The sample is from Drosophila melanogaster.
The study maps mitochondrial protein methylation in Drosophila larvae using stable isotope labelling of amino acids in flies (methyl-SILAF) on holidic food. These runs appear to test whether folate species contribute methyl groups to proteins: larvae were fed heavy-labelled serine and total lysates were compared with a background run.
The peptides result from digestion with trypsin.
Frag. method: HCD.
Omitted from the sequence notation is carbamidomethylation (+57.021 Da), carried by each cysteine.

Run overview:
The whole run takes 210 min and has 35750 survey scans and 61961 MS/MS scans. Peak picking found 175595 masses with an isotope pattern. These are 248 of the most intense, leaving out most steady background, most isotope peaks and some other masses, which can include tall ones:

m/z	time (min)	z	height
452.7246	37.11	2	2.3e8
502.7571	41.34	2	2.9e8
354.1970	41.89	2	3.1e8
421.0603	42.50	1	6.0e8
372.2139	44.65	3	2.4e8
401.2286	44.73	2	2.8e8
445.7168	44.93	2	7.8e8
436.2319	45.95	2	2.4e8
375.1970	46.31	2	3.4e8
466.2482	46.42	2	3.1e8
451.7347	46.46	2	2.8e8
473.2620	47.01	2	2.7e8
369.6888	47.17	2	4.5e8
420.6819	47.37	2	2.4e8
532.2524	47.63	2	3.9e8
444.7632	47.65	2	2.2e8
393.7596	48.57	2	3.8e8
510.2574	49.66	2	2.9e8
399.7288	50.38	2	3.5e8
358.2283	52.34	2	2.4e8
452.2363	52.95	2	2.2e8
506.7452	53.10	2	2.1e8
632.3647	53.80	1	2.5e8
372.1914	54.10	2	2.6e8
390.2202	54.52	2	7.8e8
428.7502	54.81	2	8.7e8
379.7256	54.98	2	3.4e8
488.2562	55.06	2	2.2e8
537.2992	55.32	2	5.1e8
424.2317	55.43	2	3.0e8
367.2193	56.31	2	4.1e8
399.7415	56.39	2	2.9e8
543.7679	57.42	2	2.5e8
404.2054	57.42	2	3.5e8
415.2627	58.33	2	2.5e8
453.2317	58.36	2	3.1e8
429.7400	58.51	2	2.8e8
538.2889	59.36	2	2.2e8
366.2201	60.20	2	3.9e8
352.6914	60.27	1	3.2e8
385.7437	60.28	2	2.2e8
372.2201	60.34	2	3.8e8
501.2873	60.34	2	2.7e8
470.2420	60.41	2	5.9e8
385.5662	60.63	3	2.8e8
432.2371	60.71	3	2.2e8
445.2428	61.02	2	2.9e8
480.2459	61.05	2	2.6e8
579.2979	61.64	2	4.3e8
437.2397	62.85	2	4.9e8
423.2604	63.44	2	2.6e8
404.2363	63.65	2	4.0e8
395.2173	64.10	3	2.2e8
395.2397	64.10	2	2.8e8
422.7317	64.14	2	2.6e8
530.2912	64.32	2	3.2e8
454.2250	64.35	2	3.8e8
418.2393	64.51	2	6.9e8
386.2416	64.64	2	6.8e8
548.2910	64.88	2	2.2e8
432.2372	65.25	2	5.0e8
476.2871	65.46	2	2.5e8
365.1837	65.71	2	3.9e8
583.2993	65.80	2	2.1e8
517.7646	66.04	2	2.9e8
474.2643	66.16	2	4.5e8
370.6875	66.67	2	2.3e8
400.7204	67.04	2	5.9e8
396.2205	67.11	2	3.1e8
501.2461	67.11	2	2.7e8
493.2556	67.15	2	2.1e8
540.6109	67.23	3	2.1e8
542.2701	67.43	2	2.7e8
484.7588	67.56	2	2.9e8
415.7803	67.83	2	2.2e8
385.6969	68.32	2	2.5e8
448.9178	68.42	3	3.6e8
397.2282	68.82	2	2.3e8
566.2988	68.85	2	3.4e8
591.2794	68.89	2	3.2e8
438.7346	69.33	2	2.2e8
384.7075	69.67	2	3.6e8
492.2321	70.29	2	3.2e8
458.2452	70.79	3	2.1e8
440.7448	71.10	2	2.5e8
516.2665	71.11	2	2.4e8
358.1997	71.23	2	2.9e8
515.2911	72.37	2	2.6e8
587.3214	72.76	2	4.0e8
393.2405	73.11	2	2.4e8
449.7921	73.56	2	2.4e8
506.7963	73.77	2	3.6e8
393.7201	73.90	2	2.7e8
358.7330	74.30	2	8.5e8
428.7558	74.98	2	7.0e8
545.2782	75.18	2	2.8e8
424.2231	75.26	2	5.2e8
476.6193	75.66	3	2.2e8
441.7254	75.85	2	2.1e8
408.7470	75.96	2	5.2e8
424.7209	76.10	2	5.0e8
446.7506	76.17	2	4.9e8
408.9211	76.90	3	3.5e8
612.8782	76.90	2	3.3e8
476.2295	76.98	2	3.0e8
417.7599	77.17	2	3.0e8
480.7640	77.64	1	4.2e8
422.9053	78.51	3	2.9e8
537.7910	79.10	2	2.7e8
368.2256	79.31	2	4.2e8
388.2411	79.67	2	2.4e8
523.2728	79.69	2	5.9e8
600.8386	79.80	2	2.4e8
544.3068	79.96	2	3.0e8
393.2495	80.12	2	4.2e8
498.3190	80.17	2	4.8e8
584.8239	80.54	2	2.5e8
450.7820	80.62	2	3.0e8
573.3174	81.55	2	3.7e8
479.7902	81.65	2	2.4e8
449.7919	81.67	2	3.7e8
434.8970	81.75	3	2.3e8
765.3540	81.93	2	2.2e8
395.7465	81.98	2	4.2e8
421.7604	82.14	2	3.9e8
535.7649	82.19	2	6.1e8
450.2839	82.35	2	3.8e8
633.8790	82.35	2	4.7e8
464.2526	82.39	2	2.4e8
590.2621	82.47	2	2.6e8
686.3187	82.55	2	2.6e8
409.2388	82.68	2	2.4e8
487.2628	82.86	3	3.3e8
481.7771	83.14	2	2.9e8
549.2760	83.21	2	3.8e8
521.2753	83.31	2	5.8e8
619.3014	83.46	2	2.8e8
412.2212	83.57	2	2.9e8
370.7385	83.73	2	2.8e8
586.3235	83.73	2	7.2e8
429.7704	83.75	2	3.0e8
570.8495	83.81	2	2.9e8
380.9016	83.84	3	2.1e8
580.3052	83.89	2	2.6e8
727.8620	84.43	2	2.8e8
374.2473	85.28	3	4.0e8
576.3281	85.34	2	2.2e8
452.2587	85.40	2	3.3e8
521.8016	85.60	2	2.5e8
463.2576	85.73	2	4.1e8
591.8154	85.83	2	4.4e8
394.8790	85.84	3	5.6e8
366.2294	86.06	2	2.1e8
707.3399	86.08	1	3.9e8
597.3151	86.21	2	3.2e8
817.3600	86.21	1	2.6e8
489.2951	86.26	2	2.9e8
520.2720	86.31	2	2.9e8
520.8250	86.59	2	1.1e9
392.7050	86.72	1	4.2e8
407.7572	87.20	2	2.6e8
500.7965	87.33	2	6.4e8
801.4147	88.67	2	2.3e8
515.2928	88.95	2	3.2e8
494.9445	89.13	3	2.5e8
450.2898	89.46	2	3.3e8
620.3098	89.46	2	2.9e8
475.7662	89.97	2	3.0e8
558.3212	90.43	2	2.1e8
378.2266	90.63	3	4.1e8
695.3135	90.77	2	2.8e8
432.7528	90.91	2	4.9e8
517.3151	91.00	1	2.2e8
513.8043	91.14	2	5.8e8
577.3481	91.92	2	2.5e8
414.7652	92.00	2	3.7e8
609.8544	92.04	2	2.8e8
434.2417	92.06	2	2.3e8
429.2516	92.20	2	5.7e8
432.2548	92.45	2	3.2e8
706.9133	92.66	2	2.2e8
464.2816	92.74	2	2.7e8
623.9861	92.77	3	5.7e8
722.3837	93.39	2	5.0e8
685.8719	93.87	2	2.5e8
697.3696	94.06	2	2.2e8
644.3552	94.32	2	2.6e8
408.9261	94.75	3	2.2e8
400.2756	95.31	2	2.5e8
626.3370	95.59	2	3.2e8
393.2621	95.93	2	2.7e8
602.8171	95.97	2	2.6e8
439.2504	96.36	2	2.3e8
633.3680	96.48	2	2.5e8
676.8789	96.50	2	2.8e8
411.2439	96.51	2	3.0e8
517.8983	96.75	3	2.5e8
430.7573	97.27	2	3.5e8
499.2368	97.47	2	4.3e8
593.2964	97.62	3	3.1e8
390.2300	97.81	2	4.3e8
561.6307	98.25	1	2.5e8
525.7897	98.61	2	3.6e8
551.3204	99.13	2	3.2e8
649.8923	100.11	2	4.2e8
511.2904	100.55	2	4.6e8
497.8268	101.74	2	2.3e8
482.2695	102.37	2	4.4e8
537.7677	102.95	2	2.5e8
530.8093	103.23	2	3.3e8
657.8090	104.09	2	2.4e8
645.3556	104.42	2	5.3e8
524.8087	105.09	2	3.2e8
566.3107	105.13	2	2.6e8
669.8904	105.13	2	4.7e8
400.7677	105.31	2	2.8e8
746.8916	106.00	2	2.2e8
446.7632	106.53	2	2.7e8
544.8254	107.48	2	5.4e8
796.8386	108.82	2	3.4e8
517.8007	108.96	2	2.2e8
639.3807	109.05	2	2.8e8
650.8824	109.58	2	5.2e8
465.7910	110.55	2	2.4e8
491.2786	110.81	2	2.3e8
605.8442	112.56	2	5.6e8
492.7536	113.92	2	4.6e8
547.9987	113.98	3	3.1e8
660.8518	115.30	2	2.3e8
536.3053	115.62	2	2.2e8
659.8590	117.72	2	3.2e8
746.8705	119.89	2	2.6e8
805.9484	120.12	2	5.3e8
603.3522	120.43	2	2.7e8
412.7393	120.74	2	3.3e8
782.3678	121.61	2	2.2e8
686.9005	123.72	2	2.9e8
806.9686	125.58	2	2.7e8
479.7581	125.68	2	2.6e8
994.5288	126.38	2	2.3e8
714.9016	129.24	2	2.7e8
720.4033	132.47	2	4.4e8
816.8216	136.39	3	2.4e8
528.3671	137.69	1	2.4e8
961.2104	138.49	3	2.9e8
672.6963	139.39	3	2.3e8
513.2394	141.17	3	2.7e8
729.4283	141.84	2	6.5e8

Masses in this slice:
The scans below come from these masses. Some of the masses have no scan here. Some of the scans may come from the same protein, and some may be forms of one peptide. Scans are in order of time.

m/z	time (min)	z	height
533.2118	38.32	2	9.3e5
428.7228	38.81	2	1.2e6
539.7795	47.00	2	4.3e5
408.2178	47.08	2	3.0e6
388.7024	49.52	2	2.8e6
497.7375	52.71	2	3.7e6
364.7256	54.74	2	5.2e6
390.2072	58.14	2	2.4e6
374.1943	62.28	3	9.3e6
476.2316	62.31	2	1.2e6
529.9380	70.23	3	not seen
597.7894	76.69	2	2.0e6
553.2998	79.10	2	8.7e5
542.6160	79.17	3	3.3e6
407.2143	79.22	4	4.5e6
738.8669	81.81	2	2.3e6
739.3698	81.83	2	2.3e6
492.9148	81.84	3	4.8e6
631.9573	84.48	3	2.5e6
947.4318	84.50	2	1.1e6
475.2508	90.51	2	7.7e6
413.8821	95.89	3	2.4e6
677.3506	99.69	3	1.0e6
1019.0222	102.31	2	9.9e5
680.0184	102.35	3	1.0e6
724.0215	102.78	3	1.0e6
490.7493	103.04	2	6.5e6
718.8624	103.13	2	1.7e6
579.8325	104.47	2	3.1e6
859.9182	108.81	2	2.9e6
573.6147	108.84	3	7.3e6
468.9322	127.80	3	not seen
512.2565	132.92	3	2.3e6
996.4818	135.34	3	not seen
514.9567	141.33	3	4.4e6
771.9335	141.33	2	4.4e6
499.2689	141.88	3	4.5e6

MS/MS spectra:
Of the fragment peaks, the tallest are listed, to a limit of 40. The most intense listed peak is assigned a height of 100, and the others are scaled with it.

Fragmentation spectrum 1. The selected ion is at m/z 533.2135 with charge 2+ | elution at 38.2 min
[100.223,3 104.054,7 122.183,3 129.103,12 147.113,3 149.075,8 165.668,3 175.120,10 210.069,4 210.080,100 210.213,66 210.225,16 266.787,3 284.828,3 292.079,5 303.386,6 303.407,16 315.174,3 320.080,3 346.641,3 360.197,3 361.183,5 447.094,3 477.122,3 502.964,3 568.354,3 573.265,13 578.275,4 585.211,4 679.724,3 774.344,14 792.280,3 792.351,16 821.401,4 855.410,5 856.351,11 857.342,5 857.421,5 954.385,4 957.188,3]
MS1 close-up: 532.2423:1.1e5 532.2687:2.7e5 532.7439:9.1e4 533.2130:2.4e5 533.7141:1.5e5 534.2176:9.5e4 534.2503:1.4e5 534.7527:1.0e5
Candidate peptides: {"MCSNPDGER": 0.90}
Matched peaks: {"imm M": 104.054, "y1": 175.120, "b2": 292.079, "y3": 361.183, "y5": 573.265, "y7": 774.344}

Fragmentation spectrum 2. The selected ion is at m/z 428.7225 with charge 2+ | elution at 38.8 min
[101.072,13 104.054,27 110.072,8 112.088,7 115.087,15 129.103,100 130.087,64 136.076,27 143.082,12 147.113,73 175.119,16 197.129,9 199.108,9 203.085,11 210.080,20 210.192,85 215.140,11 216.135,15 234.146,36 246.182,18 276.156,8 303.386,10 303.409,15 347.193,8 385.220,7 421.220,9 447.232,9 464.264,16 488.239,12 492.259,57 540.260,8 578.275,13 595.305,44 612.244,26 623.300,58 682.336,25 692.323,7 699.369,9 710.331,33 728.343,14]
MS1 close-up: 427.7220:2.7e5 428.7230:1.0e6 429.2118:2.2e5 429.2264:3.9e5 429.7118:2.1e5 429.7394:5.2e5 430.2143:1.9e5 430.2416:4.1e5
Candidate peptides: {"RTYAMSK": 0.98}
Matched peaks: {"imm M": 104.054, "imm R-NH3": 112.088, "y1-H2O": 129.103, "y1-NH3": 130.087, "imm Y": 136.076, "y1": 147.113, "int AM": 203.085, "y2-H2O": 216.135, "y2": 234.146, "b3": 421.220, "a4": 464.264, "b4": 492.259, "a5": 595.305, "b5": 623.300, "a6": 682.336, "b6-H2O": 692.323, "b6": 710.331}

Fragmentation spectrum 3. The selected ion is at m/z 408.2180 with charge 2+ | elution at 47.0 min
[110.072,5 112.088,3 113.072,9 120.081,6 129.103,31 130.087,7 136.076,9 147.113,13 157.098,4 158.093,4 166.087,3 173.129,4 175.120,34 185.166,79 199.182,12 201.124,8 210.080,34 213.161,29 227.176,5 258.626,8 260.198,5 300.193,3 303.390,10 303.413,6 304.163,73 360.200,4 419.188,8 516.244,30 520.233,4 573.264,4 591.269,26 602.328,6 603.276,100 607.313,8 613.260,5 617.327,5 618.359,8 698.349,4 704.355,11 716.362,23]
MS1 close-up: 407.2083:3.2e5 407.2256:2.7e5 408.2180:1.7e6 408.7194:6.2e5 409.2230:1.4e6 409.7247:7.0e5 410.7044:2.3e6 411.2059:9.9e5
Candidate peptides: {"VLSPDER": 0.99}
Matched peaks: {"imm R-NH3": 112.088, "y1-NH3": 158.093, "int LS-CO": 173.129, "y1": 175.120, "a2": 185.166, "int LS": 201.124, "b2": 213.161, "y4 2+": 258.626, "b3": 300.193, "y2": 304.163, "y3": 419.188, "y4": 516.244, "y5": 603.276, "y6-H2O": 698.349, "y6": 716.362}

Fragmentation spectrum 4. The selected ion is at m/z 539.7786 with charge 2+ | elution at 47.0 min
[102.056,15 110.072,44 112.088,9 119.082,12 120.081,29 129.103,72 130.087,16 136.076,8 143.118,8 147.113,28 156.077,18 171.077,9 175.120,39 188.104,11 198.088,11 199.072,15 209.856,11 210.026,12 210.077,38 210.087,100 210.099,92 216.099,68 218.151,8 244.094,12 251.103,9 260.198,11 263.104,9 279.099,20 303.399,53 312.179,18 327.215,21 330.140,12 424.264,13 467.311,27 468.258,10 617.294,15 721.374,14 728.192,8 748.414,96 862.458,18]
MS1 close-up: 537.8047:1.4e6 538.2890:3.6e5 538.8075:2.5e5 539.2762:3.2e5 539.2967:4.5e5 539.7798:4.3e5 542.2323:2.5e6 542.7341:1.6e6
Candidate peptides: no peptide assigned

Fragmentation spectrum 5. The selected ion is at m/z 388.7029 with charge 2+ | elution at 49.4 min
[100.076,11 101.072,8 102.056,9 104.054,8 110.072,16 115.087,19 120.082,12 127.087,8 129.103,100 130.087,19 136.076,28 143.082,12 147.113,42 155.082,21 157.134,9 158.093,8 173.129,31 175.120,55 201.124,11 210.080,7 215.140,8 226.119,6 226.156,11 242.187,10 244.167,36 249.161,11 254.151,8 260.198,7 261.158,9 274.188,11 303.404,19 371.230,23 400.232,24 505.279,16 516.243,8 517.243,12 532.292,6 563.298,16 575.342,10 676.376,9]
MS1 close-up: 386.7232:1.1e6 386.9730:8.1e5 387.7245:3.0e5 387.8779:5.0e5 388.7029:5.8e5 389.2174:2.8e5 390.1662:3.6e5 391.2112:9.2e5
Candidate peptides: {"AAEPFNK": 0.60, "another sequence or form": 0.40}
Matched peaks: {"imm E": 102.056, "a2": 115.087, "imm F": 120.082, "y1-H2O": 129.103, "y1-NH3": 130.087, "b2": 143.082, "y1": 147.113, "y2": 261.158, "y4": 505.279, "b5": 516.243}

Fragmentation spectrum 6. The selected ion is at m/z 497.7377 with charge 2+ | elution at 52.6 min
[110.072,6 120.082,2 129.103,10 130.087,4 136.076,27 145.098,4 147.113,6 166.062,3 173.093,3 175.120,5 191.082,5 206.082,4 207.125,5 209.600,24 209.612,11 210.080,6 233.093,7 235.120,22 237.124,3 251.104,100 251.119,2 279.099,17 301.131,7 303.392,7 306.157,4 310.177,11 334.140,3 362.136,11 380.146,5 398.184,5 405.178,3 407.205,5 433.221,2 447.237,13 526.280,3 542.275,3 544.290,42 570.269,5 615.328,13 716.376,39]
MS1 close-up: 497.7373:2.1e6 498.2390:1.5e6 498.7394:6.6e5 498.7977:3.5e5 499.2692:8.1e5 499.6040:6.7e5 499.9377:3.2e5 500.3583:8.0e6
Candidate peptides: {"DYTAPHYK": 0.99}
Matched peaks: {"imm H": 110.072, "y1-H2O": 129.103, "y1-NH3": 130.087, "imm Y": 136.076, "int TA-CO": 145.098, "y1": 147.113, "int TA": 173.093, "int PH-CO": 207.125, "int PH": 235.120, "a2": 251.104, "b2": 279.099, "int HY": 301.131, "int APH": 306.157, "y2": 310.177, "b3-H2O": 362.136, "b3": 380.146, "int PHY": 398.184, "int TAPH": 407.205, "y3": 447.237, "y4-H2O": 526.280, "y4": 544.290, "y5": 615.328, "y6": 716.376}

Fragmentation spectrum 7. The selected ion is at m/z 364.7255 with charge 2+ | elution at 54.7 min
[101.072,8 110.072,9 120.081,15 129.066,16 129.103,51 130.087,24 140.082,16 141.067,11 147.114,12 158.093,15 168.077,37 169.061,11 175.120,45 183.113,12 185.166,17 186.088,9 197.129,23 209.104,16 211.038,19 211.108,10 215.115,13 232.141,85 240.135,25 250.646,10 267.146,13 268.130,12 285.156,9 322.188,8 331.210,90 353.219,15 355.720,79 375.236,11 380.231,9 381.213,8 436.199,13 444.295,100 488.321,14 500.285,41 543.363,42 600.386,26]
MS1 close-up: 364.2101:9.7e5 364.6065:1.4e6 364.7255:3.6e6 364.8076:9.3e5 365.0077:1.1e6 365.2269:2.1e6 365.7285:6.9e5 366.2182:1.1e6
Candidate peptides: {"QGVLVGR": 0.99}
Matched peaks: {"a1": 101.072, "a2": 158.093, "b2-H2O": 168.077, "b2-NH3": 169.061, "y1": 175.120, "b2": 186.088, "y2-NH3": 215.115, "y2": 232.141, "b3-H2O": 267.146, "b3-NH3": 268.130, "b3": 285.156, "y3": 331.210, "p-H2O 2+": 355.720, "b4-H2O": 380.231, "b4-NH3": 381.213, "y4": 444.295, "y5": 543.363, "y6": 600.386}

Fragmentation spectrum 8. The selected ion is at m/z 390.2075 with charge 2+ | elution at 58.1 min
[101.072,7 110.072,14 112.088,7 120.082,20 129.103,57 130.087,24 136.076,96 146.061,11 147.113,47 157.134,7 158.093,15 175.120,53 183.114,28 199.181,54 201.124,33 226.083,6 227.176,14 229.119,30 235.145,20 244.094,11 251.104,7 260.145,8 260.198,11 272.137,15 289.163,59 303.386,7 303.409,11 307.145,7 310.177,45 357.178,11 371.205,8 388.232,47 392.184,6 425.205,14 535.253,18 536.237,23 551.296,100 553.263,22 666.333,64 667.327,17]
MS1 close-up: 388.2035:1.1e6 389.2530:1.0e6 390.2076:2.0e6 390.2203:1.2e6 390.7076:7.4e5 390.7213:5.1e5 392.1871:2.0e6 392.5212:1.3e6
Candidate peptides: {"LDYVGGR": 0.99}
Matched peaks: {"imm R-NH3": 112.088, "imm Y": 136.076, "y1-NH3": 158.093, "y1": 175.120, "a2": 201.124, "b2": 229.119, "y3-NH3": 272.137, "y3": 289.163, "y4-NH3": 371.205, "y4": 388.232, "b3": 392.184, "y5": 551.296}

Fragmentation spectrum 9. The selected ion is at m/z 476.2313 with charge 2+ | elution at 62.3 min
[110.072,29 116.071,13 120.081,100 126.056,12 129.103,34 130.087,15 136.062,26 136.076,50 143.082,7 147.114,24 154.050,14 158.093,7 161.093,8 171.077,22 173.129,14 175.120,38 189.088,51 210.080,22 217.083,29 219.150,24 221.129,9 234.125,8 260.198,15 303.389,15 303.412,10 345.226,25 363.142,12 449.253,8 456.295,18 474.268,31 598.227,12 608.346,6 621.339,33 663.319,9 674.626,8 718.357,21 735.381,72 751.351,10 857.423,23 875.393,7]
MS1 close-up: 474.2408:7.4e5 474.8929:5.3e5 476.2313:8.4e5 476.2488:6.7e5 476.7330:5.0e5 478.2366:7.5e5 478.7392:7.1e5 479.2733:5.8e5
Candidate peptides: {"SENFEAVR": 0.99}
Matched peaks: {"imm F": 120.081, "y1-NH3": 158.093, "y1": 175.120, "a2": 189.088, "b2": 217.083, "y3": 345.226, "y4": 474.268, "y5": 621.339, "y6-NH3": 718.357, "y6": 735.381}

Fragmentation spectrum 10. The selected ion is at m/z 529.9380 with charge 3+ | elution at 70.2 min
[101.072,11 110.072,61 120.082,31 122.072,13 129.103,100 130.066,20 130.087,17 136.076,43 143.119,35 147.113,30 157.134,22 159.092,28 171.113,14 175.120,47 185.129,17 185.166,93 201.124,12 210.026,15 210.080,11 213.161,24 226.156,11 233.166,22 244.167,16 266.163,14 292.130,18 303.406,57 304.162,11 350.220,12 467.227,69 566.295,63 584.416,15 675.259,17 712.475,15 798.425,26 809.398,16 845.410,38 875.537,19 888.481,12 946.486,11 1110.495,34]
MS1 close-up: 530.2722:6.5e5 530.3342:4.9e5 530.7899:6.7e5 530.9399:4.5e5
Candidate peptides: {"LVHKGEDGWVYER": 0.99}
Matched peaks: {"imm H": 110.072, "imm Y": 136.076, "imm W": 159.092, "y1": 175.120, "a2": 185.166, "b2": 213.161, "int HK": 266.163, "y2": 304.162, "b3": 350.220, "y3": 467.227, "y4": 566.295, "y6": 809.398, "y9": 1110.495}

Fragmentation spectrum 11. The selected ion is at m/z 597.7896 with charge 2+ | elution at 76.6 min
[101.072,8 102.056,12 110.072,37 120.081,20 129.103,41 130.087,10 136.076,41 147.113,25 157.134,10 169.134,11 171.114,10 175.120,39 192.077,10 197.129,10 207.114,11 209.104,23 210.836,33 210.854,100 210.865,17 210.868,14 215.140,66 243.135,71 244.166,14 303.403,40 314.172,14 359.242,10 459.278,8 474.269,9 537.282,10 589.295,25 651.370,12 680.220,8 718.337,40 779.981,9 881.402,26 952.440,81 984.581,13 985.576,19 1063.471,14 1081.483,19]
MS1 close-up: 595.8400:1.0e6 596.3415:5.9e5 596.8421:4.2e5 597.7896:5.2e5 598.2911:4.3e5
Candidate peptides: {"LEAYEDDLAR": 0.99}
Matched peaks: {"imm E": 102.056, "imm Y": 136.076, "y1": 175.120, "a2": 215.140, "b2": 243.135, "b3": 314.172, "y3": 359.242, "y4": 474.269, "y5": 589.295, "y6": 718.337, "y7": 881.402, "y8": 952.440, "y9-H2O": 1063.471, "y9": 1081.483}

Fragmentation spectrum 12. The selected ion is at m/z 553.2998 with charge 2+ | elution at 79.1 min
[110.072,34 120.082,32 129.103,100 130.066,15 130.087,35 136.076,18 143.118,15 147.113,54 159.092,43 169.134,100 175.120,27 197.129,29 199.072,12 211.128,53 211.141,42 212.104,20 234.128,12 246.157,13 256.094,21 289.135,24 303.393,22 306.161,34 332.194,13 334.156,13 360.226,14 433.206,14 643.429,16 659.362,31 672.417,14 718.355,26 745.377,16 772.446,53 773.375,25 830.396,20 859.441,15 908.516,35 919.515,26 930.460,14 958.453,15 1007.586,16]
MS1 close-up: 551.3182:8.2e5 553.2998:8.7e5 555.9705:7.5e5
Candidate peptides: {"WFLQNNKR": 0.70, "another sequence or form": 0.30}
Matched peaks: {"imm F": 120.082, "imm W": 159.092, "y1": 175.120, "a2": 306.161, "b2": 334.156, "y5": 659.362, "y6": 772.446, "y7": 919.515}
Looks chimeric with: RFPWGEGQK (2+), giving y1 147.113, y3 332.194, b6 773.375, b7 830.396, b8 958.453

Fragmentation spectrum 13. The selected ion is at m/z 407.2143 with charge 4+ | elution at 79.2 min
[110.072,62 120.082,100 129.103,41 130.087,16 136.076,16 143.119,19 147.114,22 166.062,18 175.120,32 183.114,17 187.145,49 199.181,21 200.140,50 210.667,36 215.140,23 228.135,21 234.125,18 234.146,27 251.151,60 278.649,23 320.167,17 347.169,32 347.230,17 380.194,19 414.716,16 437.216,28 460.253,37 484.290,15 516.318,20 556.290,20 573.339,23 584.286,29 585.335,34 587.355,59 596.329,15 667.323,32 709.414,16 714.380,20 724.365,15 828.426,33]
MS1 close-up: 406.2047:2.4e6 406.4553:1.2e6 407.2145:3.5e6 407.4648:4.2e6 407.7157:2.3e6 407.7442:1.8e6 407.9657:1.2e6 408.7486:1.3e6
Candidate peptides: {"IHEGFTLNETHLSK": 0.99}
Matched peaks: {"imm H": 110.072, "imm F": 120.082, "y1-H2O": 129.103, "y1-NH3": 130.087, "y1": 147.114, "int TL-CO": 187.145, "int LN-CO": 200.140, "int TL": 215.140, "int LN": 228.135, "y2": 234.146, "b2": 251.151, "y3": 347.230, "b3": 380.194, "y7 2+": 414.716, "b4": 437.216, "y4": 484.290, "a5": 556.290, "b5": 584.286, "y5": 585.335, "b6-H2O": 667.323, "y6": 714.380, "y7": 828.426}

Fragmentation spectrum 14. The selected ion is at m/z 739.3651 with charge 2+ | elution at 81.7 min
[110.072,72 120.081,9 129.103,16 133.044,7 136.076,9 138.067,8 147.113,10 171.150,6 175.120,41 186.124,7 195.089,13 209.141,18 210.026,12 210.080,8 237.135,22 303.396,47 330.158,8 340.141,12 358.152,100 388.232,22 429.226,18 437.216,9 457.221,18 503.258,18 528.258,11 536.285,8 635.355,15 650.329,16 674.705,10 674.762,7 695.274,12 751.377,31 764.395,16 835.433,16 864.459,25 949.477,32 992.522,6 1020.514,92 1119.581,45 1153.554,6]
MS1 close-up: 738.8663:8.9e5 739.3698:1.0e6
Candidate peptides: {"YGHVANAEVVFDR isolated at M+1": 0.90}
Matched peaks: {"imm H": 110.072, "imm F": 120.081, "imm Y": 136.076, "y1": 175.120, "int GH": 195.089, "int HV-CO": 209.141, "int HV": 237.135, "a3": 330.158, "b3-H2O": 340.141, "b3": 358.152, "a4": 429.226, "y3": 437.216, "b4": 457.221, "b5": 528.258, "y4": 536.285, "y5": 635.355, "y6": 764.395, "y7": 835.433, "y8": 949.477, "y9": 1020.514, "y10": 1119.581}

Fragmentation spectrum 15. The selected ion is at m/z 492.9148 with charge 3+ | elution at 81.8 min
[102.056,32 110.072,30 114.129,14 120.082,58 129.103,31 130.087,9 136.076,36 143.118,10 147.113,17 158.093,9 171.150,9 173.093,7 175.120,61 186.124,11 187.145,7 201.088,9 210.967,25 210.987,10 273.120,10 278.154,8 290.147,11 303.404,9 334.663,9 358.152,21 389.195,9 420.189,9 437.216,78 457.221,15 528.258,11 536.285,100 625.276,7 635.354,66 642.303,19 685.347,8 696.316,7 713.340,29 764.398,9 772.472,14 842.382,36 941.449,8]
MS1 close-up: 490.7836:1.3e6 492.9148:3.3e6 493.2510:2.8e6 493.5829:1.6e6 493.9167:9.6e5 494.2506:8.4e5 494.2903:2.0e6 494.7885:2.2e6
Candidate peptides: {"YGHVANAEVVFDR": 0.99}
Matched peaks: {"imm E": 102.056, "imm H": 110.072, "imm F": 120.082, "imm Y": 136.076, "y1-NH3": 158.093, "int AE-CO": 173.093, "y1": 175.120, "int AE": 201.088, "y2-NH3": 273.120, "y2": 290.147, "b3": 358.152, "y3-NH3": 420.189, "y3": 437.216, "b4": 457.221, "b5": 528.258, "y4": 536.285, "b6-NH3": 625.276, "y5": 635.354, "b6": 642.303, "a7": 685.347, "b7-NH3": 696.316, "b7": 713.340, "y6": 764.398, "b8": 842.382, "b9": 941.449}

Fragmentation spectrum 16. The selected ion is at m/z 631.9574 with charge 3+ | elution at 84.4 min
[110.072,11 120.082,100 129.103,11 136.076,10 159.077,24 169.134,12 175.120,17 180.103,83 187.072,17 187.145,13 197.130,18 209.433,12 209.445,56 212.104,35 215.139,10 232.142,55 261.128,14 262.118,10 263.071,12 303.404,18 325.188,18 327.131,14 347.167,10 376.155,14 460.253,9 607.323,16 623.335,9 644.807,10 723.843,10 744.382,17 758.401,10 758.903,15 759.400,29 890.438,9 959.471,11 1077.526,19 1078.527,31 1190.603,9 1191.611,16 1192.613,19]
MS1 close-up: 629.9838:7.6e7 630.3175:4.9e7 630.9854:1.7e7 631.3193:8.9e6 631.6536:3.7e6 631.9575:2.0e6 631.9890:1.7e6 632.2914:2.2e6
Candidate peptides: {"DAFNSASNQNTHFLDGR": 0.99}
Matched peaks: {"imm H": 110.072, "imm F": 120.082, "a2": 159.077, "y1": 175.120, "b2": 187.072, "y2": 232.142, "y3": 347.167, "y4": 460.253, "y5": 607.323, "y11 2+": 644.807, "y13 2+": 723.843, "y6": 744.382, "y8": 959.471}

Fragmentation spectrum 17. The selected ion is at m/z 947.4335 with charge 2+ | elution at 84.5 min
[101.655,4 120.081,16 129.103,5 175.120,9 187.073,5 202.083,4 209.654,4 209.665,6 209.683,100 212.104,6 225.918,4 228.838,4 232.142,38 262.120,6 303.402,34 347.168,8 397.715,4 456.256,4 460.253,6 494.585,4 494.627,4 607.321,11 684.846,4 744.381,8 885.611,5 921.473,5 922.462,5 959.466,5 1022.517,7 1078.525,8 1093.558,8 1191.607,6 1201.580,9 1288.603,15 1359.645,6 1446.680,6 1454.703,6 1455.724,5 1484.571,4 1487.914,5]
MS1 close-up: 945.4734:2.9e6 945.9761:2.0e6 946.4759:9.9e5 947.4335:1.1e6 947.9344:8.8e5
Same neutral mass as scan 16, at another charge and at about the same time. Recurring here: that scan's b2, y1, y2, y3, y4, y5, y6 and y8.
Candidate peptides: {"DAFNSASNQNTHFLDGR": 0.99}
Matched peaks: {"imm F": 120.081, "y1": 175.120, "b2": 187.073, "y2": 232.142, "y3": 347.168, "y4": 460.253, "y5": 607.321, "y6": 744.381, "y8": 959.466, "y10": 1201.580, "y11": 1288.603, "y12": 1359.645, "y13": 1446.680}

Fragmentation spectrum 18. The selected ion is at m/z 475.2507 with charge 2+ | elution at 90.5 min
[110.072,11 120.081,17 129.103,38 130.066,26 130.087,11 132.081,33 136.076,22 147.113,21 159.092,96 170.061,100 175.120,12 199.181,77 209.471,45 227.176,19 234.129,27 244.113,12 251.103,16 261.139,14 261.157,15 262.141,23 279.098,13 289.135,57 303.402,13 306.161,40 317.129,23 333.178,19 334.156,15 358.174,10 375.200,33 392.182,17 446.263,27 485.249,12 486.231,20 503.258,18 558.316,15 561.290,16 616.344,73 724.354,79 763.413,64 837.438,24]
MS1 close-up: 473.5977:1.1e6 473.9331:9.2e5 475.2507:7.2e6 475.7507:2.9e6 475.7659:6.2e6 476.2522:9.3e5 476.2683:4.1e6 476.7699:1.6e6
Candidate peptides: {"WFLQNNK": 0.99}
Matched peaks: {"imm F": 120.081, "y1-H2O": 129.103, "y1-NH3": 130.087, "y1": 147.113, "imm W": 159.092, "y2": 261.157, "a2": 306.161, "b2": 334.156, "y3-NH3": 358.174, "y3": 375.200, "y4-H2O": 485.249, "y4-NH3": 486.231, "y4": 503.258, "y5": 616.344, "y6": 763.413}
Looks chimeric with: LLYDLADK (2+), giving b2 227.176, y2 262.141, y3 333.178, y4 446.263, y5 561.290, y6 724.354, y7 837.438

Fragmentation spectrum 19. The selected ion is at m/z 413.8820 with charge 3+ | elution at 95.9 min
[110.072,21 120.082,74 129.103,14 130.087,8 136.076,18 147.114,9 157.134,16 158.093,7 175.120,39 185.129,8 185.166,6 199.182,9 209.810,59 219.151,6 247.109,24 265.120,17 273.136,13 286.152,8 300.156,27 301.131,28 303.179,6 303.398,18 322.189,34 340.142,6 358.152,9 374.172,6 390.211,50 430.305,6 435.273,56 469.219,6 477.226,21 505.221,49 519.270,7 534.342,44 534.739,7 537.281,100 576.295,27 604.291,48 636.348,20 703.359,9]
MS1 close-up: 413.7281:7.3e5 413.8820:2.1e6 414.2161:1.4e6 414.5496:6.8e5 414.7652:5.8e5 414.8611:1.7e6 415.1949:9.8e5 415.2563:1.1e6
Candidate peptides: {"HYGFVVFSQR": 0.99}
Matched peaks: {"imm H": 110.072, "imm F": 120.082, "imm Y": 136.076, "y1-NH3": 158.093, "y1": 175.120, "a2": 273.136, "y2-NH3": 286.152, "b2": 301.131, "y2": 303.179, "b3-H2O": 340.142, "b3": 358.152, "y3": 390.211, "a4": 477.226, "b4": 505.221, "y4-H2O": 519.270, "y4": 537.281, "a5": 576.295, "b5": 604.291, "y5": 636.348, "b6": 703.359}

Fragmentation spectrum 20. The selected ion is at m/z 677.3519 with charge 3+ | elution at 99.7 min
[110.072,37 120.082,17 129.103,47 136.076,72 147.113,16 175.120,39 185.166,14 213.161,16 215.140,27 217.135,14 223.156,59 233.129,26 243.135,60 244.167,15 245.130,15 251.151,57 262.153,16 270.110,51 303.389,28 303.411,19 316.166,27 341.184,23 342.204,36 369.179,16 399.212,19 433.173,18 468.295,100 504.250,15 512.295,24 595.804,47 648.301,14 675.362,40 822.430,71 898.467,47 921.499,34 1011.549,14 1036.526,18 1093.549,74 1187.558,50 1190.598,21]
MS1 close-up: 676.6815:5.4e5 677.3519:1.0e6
Candidate peptides: {"HLPFAFKPVVEDSSSPDR isolated at M+2": 0.55, "another sequence or form": 0.45}
Matched peaks: {"imm H": 110.072, "imm F": 120.082, "y1": 175.120, "a2": 223.156, "b2": 251.151, "int PFA": 316.166, "y6": 648.301, "b8-NH3": 921.499, "y11": 1187.558}

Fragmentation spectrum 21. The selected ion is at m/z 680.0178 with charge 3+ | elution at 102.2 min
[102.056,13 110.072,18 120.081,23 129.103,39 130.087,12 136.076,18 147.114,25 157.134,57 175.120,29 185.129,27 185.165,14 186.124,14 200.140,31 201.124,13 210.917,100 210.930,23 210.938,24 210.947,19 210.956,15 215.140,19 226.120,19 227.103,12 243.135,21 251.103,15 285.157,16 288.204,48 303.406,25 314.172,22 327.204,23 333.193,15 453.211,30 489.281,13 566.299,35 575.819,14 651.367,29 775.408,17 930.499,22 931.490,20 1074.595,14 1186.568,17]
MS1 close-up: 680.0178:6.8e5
Candidate peptides: {"NLVLDPQAPEAQEAASDIR isolated at M+1": 0.45, "another sequence or form": 0.55}
Matched peaks: {"imm E": 102.056, "y1": 175.120, "a2": 200.140, "y2": 288.204, "b3": 327.204, "b9-H2O": 930.499, "b9-NH3": 931.490, "y11": 1186.568}

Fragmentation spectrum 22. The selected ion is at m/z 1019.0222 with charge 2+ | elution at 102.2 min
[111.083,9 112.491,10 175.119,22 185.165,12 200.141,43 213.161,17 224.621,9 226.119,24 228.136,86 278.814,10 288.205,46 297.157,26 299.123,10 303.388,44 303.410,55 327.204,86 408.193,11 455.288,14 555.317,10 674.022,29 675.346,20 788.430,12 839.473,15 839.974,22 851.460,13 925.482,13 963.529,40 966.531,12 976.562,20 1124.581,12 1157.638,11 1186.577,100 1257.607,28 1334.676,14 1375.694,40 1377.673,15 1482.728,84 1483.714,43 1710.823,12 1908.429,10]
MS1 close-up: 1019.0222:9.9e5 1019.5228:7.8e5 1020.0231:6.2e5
Candidate peptides: {"NLVLDPQAPEAQEAASDIR": 0.90}
Matched peaks: {"y1": 175.119, "int LV-CO": 185.165, "a2": 200.141, "int LV": 213.161, "int PQ": 226.119, "b2": 228.136, "y2": 288.205, "int PQA": 297.157, "b3": 327.204, "b5": 555.317, "b8": 851.460, "y11": 1186.577, "y12": 1257.607, "y14": 1482.728, "y16": 1710.823}

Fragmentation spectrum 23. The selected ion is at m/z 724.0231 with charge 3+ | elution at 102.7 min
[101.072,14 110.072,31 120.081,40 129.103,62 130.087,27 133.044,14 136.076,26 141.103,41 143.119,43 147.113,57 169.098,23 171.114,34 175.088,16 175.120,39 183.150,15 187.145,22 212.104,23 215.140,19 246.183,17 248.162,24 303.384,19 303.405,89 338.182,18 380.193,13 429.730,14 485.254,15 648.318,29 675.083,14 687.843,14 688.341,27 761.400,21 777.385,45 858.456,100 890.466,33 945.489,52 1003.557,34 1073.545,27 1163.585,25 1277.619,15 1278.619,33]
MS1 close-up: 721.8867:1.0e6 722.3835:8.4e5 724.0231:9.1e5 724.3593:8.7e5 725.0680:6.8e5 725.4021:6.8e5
Candidate peptides: {"AVEIHASCQTQSPLYFYR": 0.99}
Matched peaks: {"imm Q": 101.072, "imm H": 110.072, "imm F": 120.081, "imm C(cam)": 133.044, "imm Y": 136.076, "a2": 143.119, "b2": 171.114, "y1": 175.120, "y2": 338.182, "int EIH": 380.193, "y6 2+": 429.730, "y3": 485.254, "y4": 648.318, "y5": 761.400, "y6": 858.456, "y7": 945.489, "y8": 1073.545}

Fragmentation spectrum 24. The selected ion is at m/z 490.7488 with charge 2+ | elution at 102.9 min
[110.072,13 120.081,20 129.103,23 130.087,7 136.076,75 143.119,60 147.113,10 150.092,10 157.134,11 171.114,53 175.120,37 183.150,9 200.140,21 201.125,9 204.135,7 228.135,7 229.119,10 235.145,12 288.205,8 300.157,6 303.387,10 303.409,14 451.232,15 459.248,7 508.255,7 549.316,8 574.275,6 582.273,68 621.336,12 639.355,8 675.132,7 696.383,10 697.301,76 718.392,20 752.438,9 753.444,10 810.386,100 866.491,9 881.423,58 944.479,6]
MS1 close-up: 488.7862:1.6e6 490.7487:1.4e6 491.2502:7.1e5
Candidate peptides: {"VALDMFER": 0.99}
Matched peaks: {"imm F": 120.081, "a2": 143.119, "b2": 171.114, "y1": 175.120, "int LD-CO": 201.125, "int LD": 229.119, "int ALD": 300.157, "y3": 451.232, "y4": 582.273, "y5": 697.301, "y6": 810.386, "y7": 881.423}

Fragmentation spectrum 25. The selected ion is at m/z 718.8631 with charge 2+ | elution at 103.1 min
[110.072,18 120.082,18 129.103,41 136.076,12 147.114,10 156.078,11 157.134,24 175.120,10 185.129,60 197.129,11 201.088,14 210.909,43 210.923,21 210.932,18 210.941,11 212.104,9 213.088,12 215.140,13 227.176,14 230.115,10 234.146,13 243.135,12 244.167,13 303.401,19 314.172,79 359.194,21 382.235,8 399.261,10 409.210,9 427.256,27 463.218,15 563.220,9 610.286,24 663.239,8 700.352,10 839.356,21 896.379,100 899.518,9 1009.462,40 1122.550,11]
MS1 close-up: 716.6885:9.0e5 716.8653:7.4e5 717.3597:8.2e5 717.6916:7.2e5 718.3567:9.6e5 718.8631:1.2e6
Candidate peptides: {"LAELLGGGDFGGDSK isolated at M+1": 0.99}
Matched peaks: {"imm F": 120.082, "y1-H2O": 129.103, "y1": 147.114, "a2": 157.134, "b2": 185.129, "int AE": 201.088, "int EL-CO": 215.140, "int LL": 227.176, "y2": 234.146, "int EL": 243.135, "b3": 314.172, "a4": 399.261, "b4": 427.256, "y5": 463.218, "y6": 610.286, "y9": 839.356, "y10": 896.379, "y11": 1009.462, "y12": 1122.550}

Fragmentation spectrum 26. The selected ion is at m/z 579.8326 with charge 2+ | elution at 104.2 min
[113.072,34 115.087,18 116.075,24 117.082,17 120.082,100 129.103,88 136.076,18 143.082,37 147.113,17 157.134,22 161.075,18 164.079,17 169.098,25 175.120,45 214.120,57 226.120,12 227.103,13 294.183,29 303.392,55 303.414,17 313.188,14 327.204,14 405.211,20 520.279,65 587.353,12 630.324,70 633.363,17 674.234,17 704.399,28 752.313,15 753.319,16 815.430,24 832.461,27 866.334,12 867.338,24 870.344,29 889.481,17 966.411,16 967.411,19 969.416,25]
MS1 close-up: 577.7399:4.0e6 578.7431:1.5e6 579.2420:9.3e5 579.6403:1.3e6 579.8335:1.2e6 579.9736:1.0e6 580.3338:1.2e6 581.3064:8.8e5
Candidate peptides: {"AAALQALPEFK": 0.99}
Matched peaks: {"a2": 115.087, "imm F": 120.082, "y1-H2O": 129.103, "b2": 143.082, "y1": 147.113, "b3": 214.120, "y2": 294.183, "int ALQ": 313.188, "b4": 327.204, "y3-H2O": 405.211, "y4": 520.279, "y5": 633.363, "y6": 704.399, "y7-NH3": 815.430, "y7": 832.461}

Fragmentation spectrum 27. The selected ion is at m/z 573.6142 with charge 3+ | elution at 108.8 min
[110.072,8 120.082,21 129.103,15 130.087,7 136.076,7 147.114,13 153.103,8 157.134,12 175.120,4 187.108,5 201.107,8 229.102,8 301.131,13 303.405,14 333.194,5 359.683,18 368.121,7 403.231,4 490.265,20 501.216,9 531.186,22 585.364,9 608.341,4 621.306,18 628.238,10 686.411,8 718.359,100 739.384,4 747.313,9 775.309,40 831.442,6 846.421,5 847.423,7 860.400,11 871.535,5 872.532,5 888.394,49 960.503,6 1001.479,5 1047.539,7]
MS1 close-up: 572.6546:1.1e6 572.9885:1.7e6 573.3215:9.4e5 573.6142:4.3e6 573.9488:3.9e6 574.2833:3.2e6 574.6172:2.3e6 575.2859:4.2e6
Candidate peptides: {"YHDDPFLIPMSNAAK": 0.99}
Matched peaks: {"imm H": 110.072, "imm F": 120.082, "y1-H2O": 129.103, "y1-NH3": 130.087, "imm Y": 136.076, "y1": 147.114, "int PM-CO": 201.107, "int PM": 229.102, "b2": 301.131, "y7 2+": 359.683, "int HDD": 368.121, "y4": 403.231, "y5": 490.265, "int PMSNA": 501.216, "b4": 531.186, "y6": 621.306, "b5": 628.238, "y7": 718.359, "a6": 747.313, "b6": 775.309, "y8": 831.442, "a7": 860.400, "b7": 888.394, "b8": 1001.479}

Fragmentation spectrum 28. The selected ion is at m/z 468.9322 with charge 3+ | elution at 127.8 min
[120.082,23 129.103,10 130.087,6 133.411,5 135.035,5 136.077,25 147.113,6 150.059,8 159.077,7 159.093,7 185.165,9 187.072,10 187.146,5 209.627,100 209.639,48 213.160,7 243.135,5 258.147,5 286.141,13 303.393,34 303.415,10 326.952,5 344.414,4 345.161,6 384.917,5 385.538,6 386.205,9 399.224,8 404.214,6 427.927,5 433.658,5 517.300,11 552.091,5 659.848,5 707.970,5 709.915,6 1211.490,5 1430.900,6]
Candidate peptides: {"DAVLVYNLLEQK": 0.99}
Matched peaks: {"y1-H2O": 129.103, "y1-NH3": 130.087, "imm Y": 136.077, "y1": 147.113, "a2": 159.077, "b2": 187.072, "a3": 258.147, "b3": 286.141, "y3-H2O": 386.205, "b4": 399.224, "y3": 404.214, "y4": 517.300}

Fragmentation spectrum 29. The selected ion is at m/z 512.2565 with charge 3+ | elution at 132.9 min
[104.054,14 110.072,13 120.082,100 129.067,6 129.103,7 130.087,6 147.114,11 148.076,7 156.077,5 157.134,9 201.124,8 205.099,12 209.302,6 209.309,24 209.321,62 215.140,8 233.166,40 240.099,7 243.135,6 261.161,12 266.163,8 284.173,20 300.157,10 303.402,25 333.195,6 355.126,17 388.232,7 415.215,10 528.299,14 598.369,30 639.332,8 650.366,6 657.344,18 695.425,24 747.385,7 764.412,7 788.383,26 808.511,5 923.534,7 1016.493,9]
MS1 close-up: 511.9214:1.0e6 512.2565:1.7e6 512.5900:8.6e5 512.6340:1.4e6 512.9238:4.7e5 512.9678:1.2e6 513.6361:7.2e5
Candidate peptides: {"FLEQDIMELMHK isolated at M+1": 0.99}
Matched peaks: {"imm M": 104.054, "imm H": 110.072, "imm F": 120.082, "y1-H2O": 129.103, "y1-NH3": 130.087, "y1": 147.114, "int LE-CO": 215.140, "a2": 233.166, "int LE": 243.135, "b2": 261.161, "y2-H2O": 266.163, "y2": 284.173, "y3": 415.215, "y4": 528.299, "y5-H2O": 639.332, "y5": 657.344, "y6": 788.383, "y8": 1016.493}

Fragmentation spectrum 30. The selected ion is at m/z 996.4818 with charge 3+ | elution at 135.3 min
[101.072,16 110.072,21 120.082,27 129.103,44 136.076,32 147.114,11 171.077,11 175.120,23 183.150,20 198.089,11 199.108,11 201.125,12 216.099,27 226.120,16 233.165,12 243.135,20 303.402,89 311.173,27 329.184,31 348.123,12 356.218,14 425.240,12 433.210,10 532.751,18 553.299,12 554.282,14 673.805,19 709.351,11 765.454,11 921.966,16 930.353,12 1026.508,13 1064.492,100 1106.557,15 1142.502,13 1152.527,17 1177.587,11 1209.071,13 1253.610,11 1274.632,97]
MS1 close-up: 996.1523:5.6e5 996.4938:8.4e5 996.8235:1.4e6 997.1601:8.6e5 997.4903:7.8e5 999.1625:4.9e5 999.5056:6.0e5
Candidate peptides: {"QSLLELVCFHNN[Deamidated]QEPIPEEYIEER": 0.40, "QSLLELVCFHN[Deamidated]NQEPIPEEYIEER": 0.40, "QSLLELVCFHNNQ[Deamidated]EPIPEEYIEER": 0.05, "another sequence or form": 0.15}
Matched peaks, assuming the first: {"a1": 101.072, "imm H": 110.072, "imm F": 120.082, "imm Y": 136.076, "y1": 175.120, "b2-H2O": 198.089, "int SL": 201.125, "b2": 216.099, "int LE": 243.135, "b3-H2O": 311.173, "b3": 329.184, "int LLE": 356.218, "b4-NH3": 425.240, "y3": 433.210, "y8 2+": 532.751, "b5-H2O": 553.299, "b5-NH3": 554.282, "y5": 709.351, "b7-H2O": 765.454, "y8": 1064.492, "y18 2+": 1152.527, "y9": 1177.587, "y19 2+": 1209.071, "y10": 1274.632}

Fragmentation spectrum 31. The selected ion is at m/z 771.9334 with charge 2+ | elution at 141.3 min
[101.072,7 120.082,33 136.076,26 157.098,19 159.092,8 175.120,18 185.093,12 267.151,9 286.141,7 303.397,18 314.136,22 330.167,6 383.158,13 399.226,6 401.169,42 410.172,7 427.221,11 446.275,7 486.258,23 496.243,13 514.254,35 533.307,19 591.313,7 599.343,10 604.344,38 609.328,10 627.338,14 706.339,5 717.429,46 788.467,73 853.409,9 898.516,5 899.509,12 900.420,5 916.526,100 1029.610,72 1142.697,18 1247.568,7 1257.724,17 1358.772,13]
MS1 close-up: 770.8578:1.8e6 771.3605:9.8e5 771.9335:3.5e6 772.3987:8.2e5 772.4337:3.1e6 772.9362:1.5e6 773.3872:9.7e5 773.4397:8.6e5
Candidate peptides: {"SPTDLLQALASTVAR": 0.99}
Matched peaks: {"imm Q": 101.072, "a2": 157.098, "y1": 175.120, "b2": 185.093, "b3": 286.141, "int PTD": 314.136, "int TDL": 330.167, "b4-H2O": 383.158, "b4": 401.169, "int PTDL": 427.221, "y4": 446.275, "a5": 486.258, "b5-H2O": 496.243, "b5": 514.254, "y5": 533.307, "a6": 599.343, "y6": 604.344, "b6-H2O": 609.328, "b6": 627.338, "y7": 717.429, "y8": 788.467, "y9-H2O": 898.516, "y9": 916.526, "y10": 1029.610, "y11": 1142.697, "y12": 1257.724, "y13": 1358.772}

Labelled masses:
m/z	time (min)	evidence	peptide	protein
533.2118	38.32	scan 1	MCSNPDGER	clt
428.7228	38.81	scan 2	RTYAMSK	Ptcd3
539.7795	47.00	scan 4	unassigned	-
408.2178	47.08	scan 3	VLSPDER	clt
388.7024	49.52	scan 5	AAEPFNK (uncertain)	RpL13A, if the peptide is right
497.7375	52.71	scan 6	DYTAPHYK	Ptcd3
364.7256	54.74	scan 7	QGVLVGR	clt
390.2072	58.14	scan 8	LDYVGGR	clt
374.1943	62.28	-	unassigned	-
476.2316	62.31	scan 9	SENFEAVR	clt
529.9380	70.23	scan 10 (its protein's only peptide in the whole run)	LVHKGEDGWVYER	sgll (rests on one peptide)
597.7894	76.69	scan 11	LEAYEDDLAR	clt
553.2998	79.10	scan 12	WFLQNNKR (uncertain)	Ptcd3, if the peptide is right
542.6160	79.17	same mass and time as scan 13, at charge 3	IHEGFTLNETHLSK	Ptcd3
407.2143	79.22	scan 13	IHEGFTLNETHLSK	Ptcd3
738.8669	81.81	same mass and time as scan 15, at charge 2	YGHVANAEVVFDR	IP20449p (B3DNE9)
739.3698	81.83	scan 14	YGHVANAEVVFDR isolated at M+1	IP20449p (B3DNE9)
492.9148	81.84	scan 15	YGHVANAEVVFDR	IP20449p (B3DNE9)
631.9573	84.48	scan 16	DAFNSASNQNTHFLDGR	IP20449p (B3DNE9)
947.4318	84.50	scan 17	DAFNSASNQNTHFLDGR	IP20449p (B3DNE9)
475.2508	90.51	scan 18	WFLQNNK	Ptcd3
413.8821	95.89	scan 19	HYGFVVFSQR	IP20449p (B3DNE9)
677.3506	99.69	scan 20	HLPFAFKPVVEDSSSPDR isolated at M+2 (uncertain)	clt, if the peptide is right
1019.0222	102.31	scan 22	NLVLDPQAPEAQEAASDIR	clt
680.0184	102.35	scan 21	NLVLDPQAPEAQEAASDIR isolated at M+1 (only a guess)	clt, if the peptide is right
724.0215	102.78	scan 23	AVEIHASCQTQSPLYFYR	clt
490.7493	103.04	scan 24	VALDMFER	Ptcd3
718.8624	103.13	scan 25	LAELLGGGDFGGDSK isolated at M+1	clt
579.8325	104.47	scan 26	AAALQALPEFK	Ptcd3
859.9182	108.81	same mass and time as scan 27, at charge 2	YHDDPFLIPMSNAAK	Ptcd3
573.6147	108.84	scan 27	YHDDPFLIPMSNAAK	Ptcd3
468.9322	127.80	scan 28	DAVLVYNLLEQK	Ptcd3
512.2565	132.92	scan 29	FLEQDIMELMHK isolated at M+1	clt
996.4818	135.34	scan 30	QSLLELVCFHNN[Deamidated]QEPIPEEYIEER (site uncertain)	Ptcd3
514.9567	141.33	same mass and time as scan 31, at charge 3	SPTDLLQALASTVAR	Ptcd3
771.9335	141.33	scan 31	SPTDLLQALASTVAR	Ptcd3
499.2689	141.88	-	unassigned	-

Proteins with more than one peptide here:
- Scans 1, 3, 7, 8, 9, 11, 22, 23, 25 and 29: 10 peptides of carboxylesterase (clt, Q9W2F4). These scans cover residues 26-32, 251-265, 288-294, 315-326, 355-364, 369-387, 420-444, 531-539 and 552-559 of its 562 residues. Scans 20 and 21 may belong here too.
- Scans 2, 6, 13, 18, 24, 26, 27, 28, 30 and 31: 10 peptides of Small ribosomal subunit protein mS39 (Ptcd3, A1Z9A8). These scans cover residues 46-90, 148-159, 169-199, 322-332, 526-533 and 627-640 of its 652 residues. Scan 12 may belong here too.
- Scans 14, 15, 16, 17 and 19: 3 peptides of IP20449p (CG8021-RA, B3DNE9). These scans cover residues 34-46 and 53-79 of its 92 residues.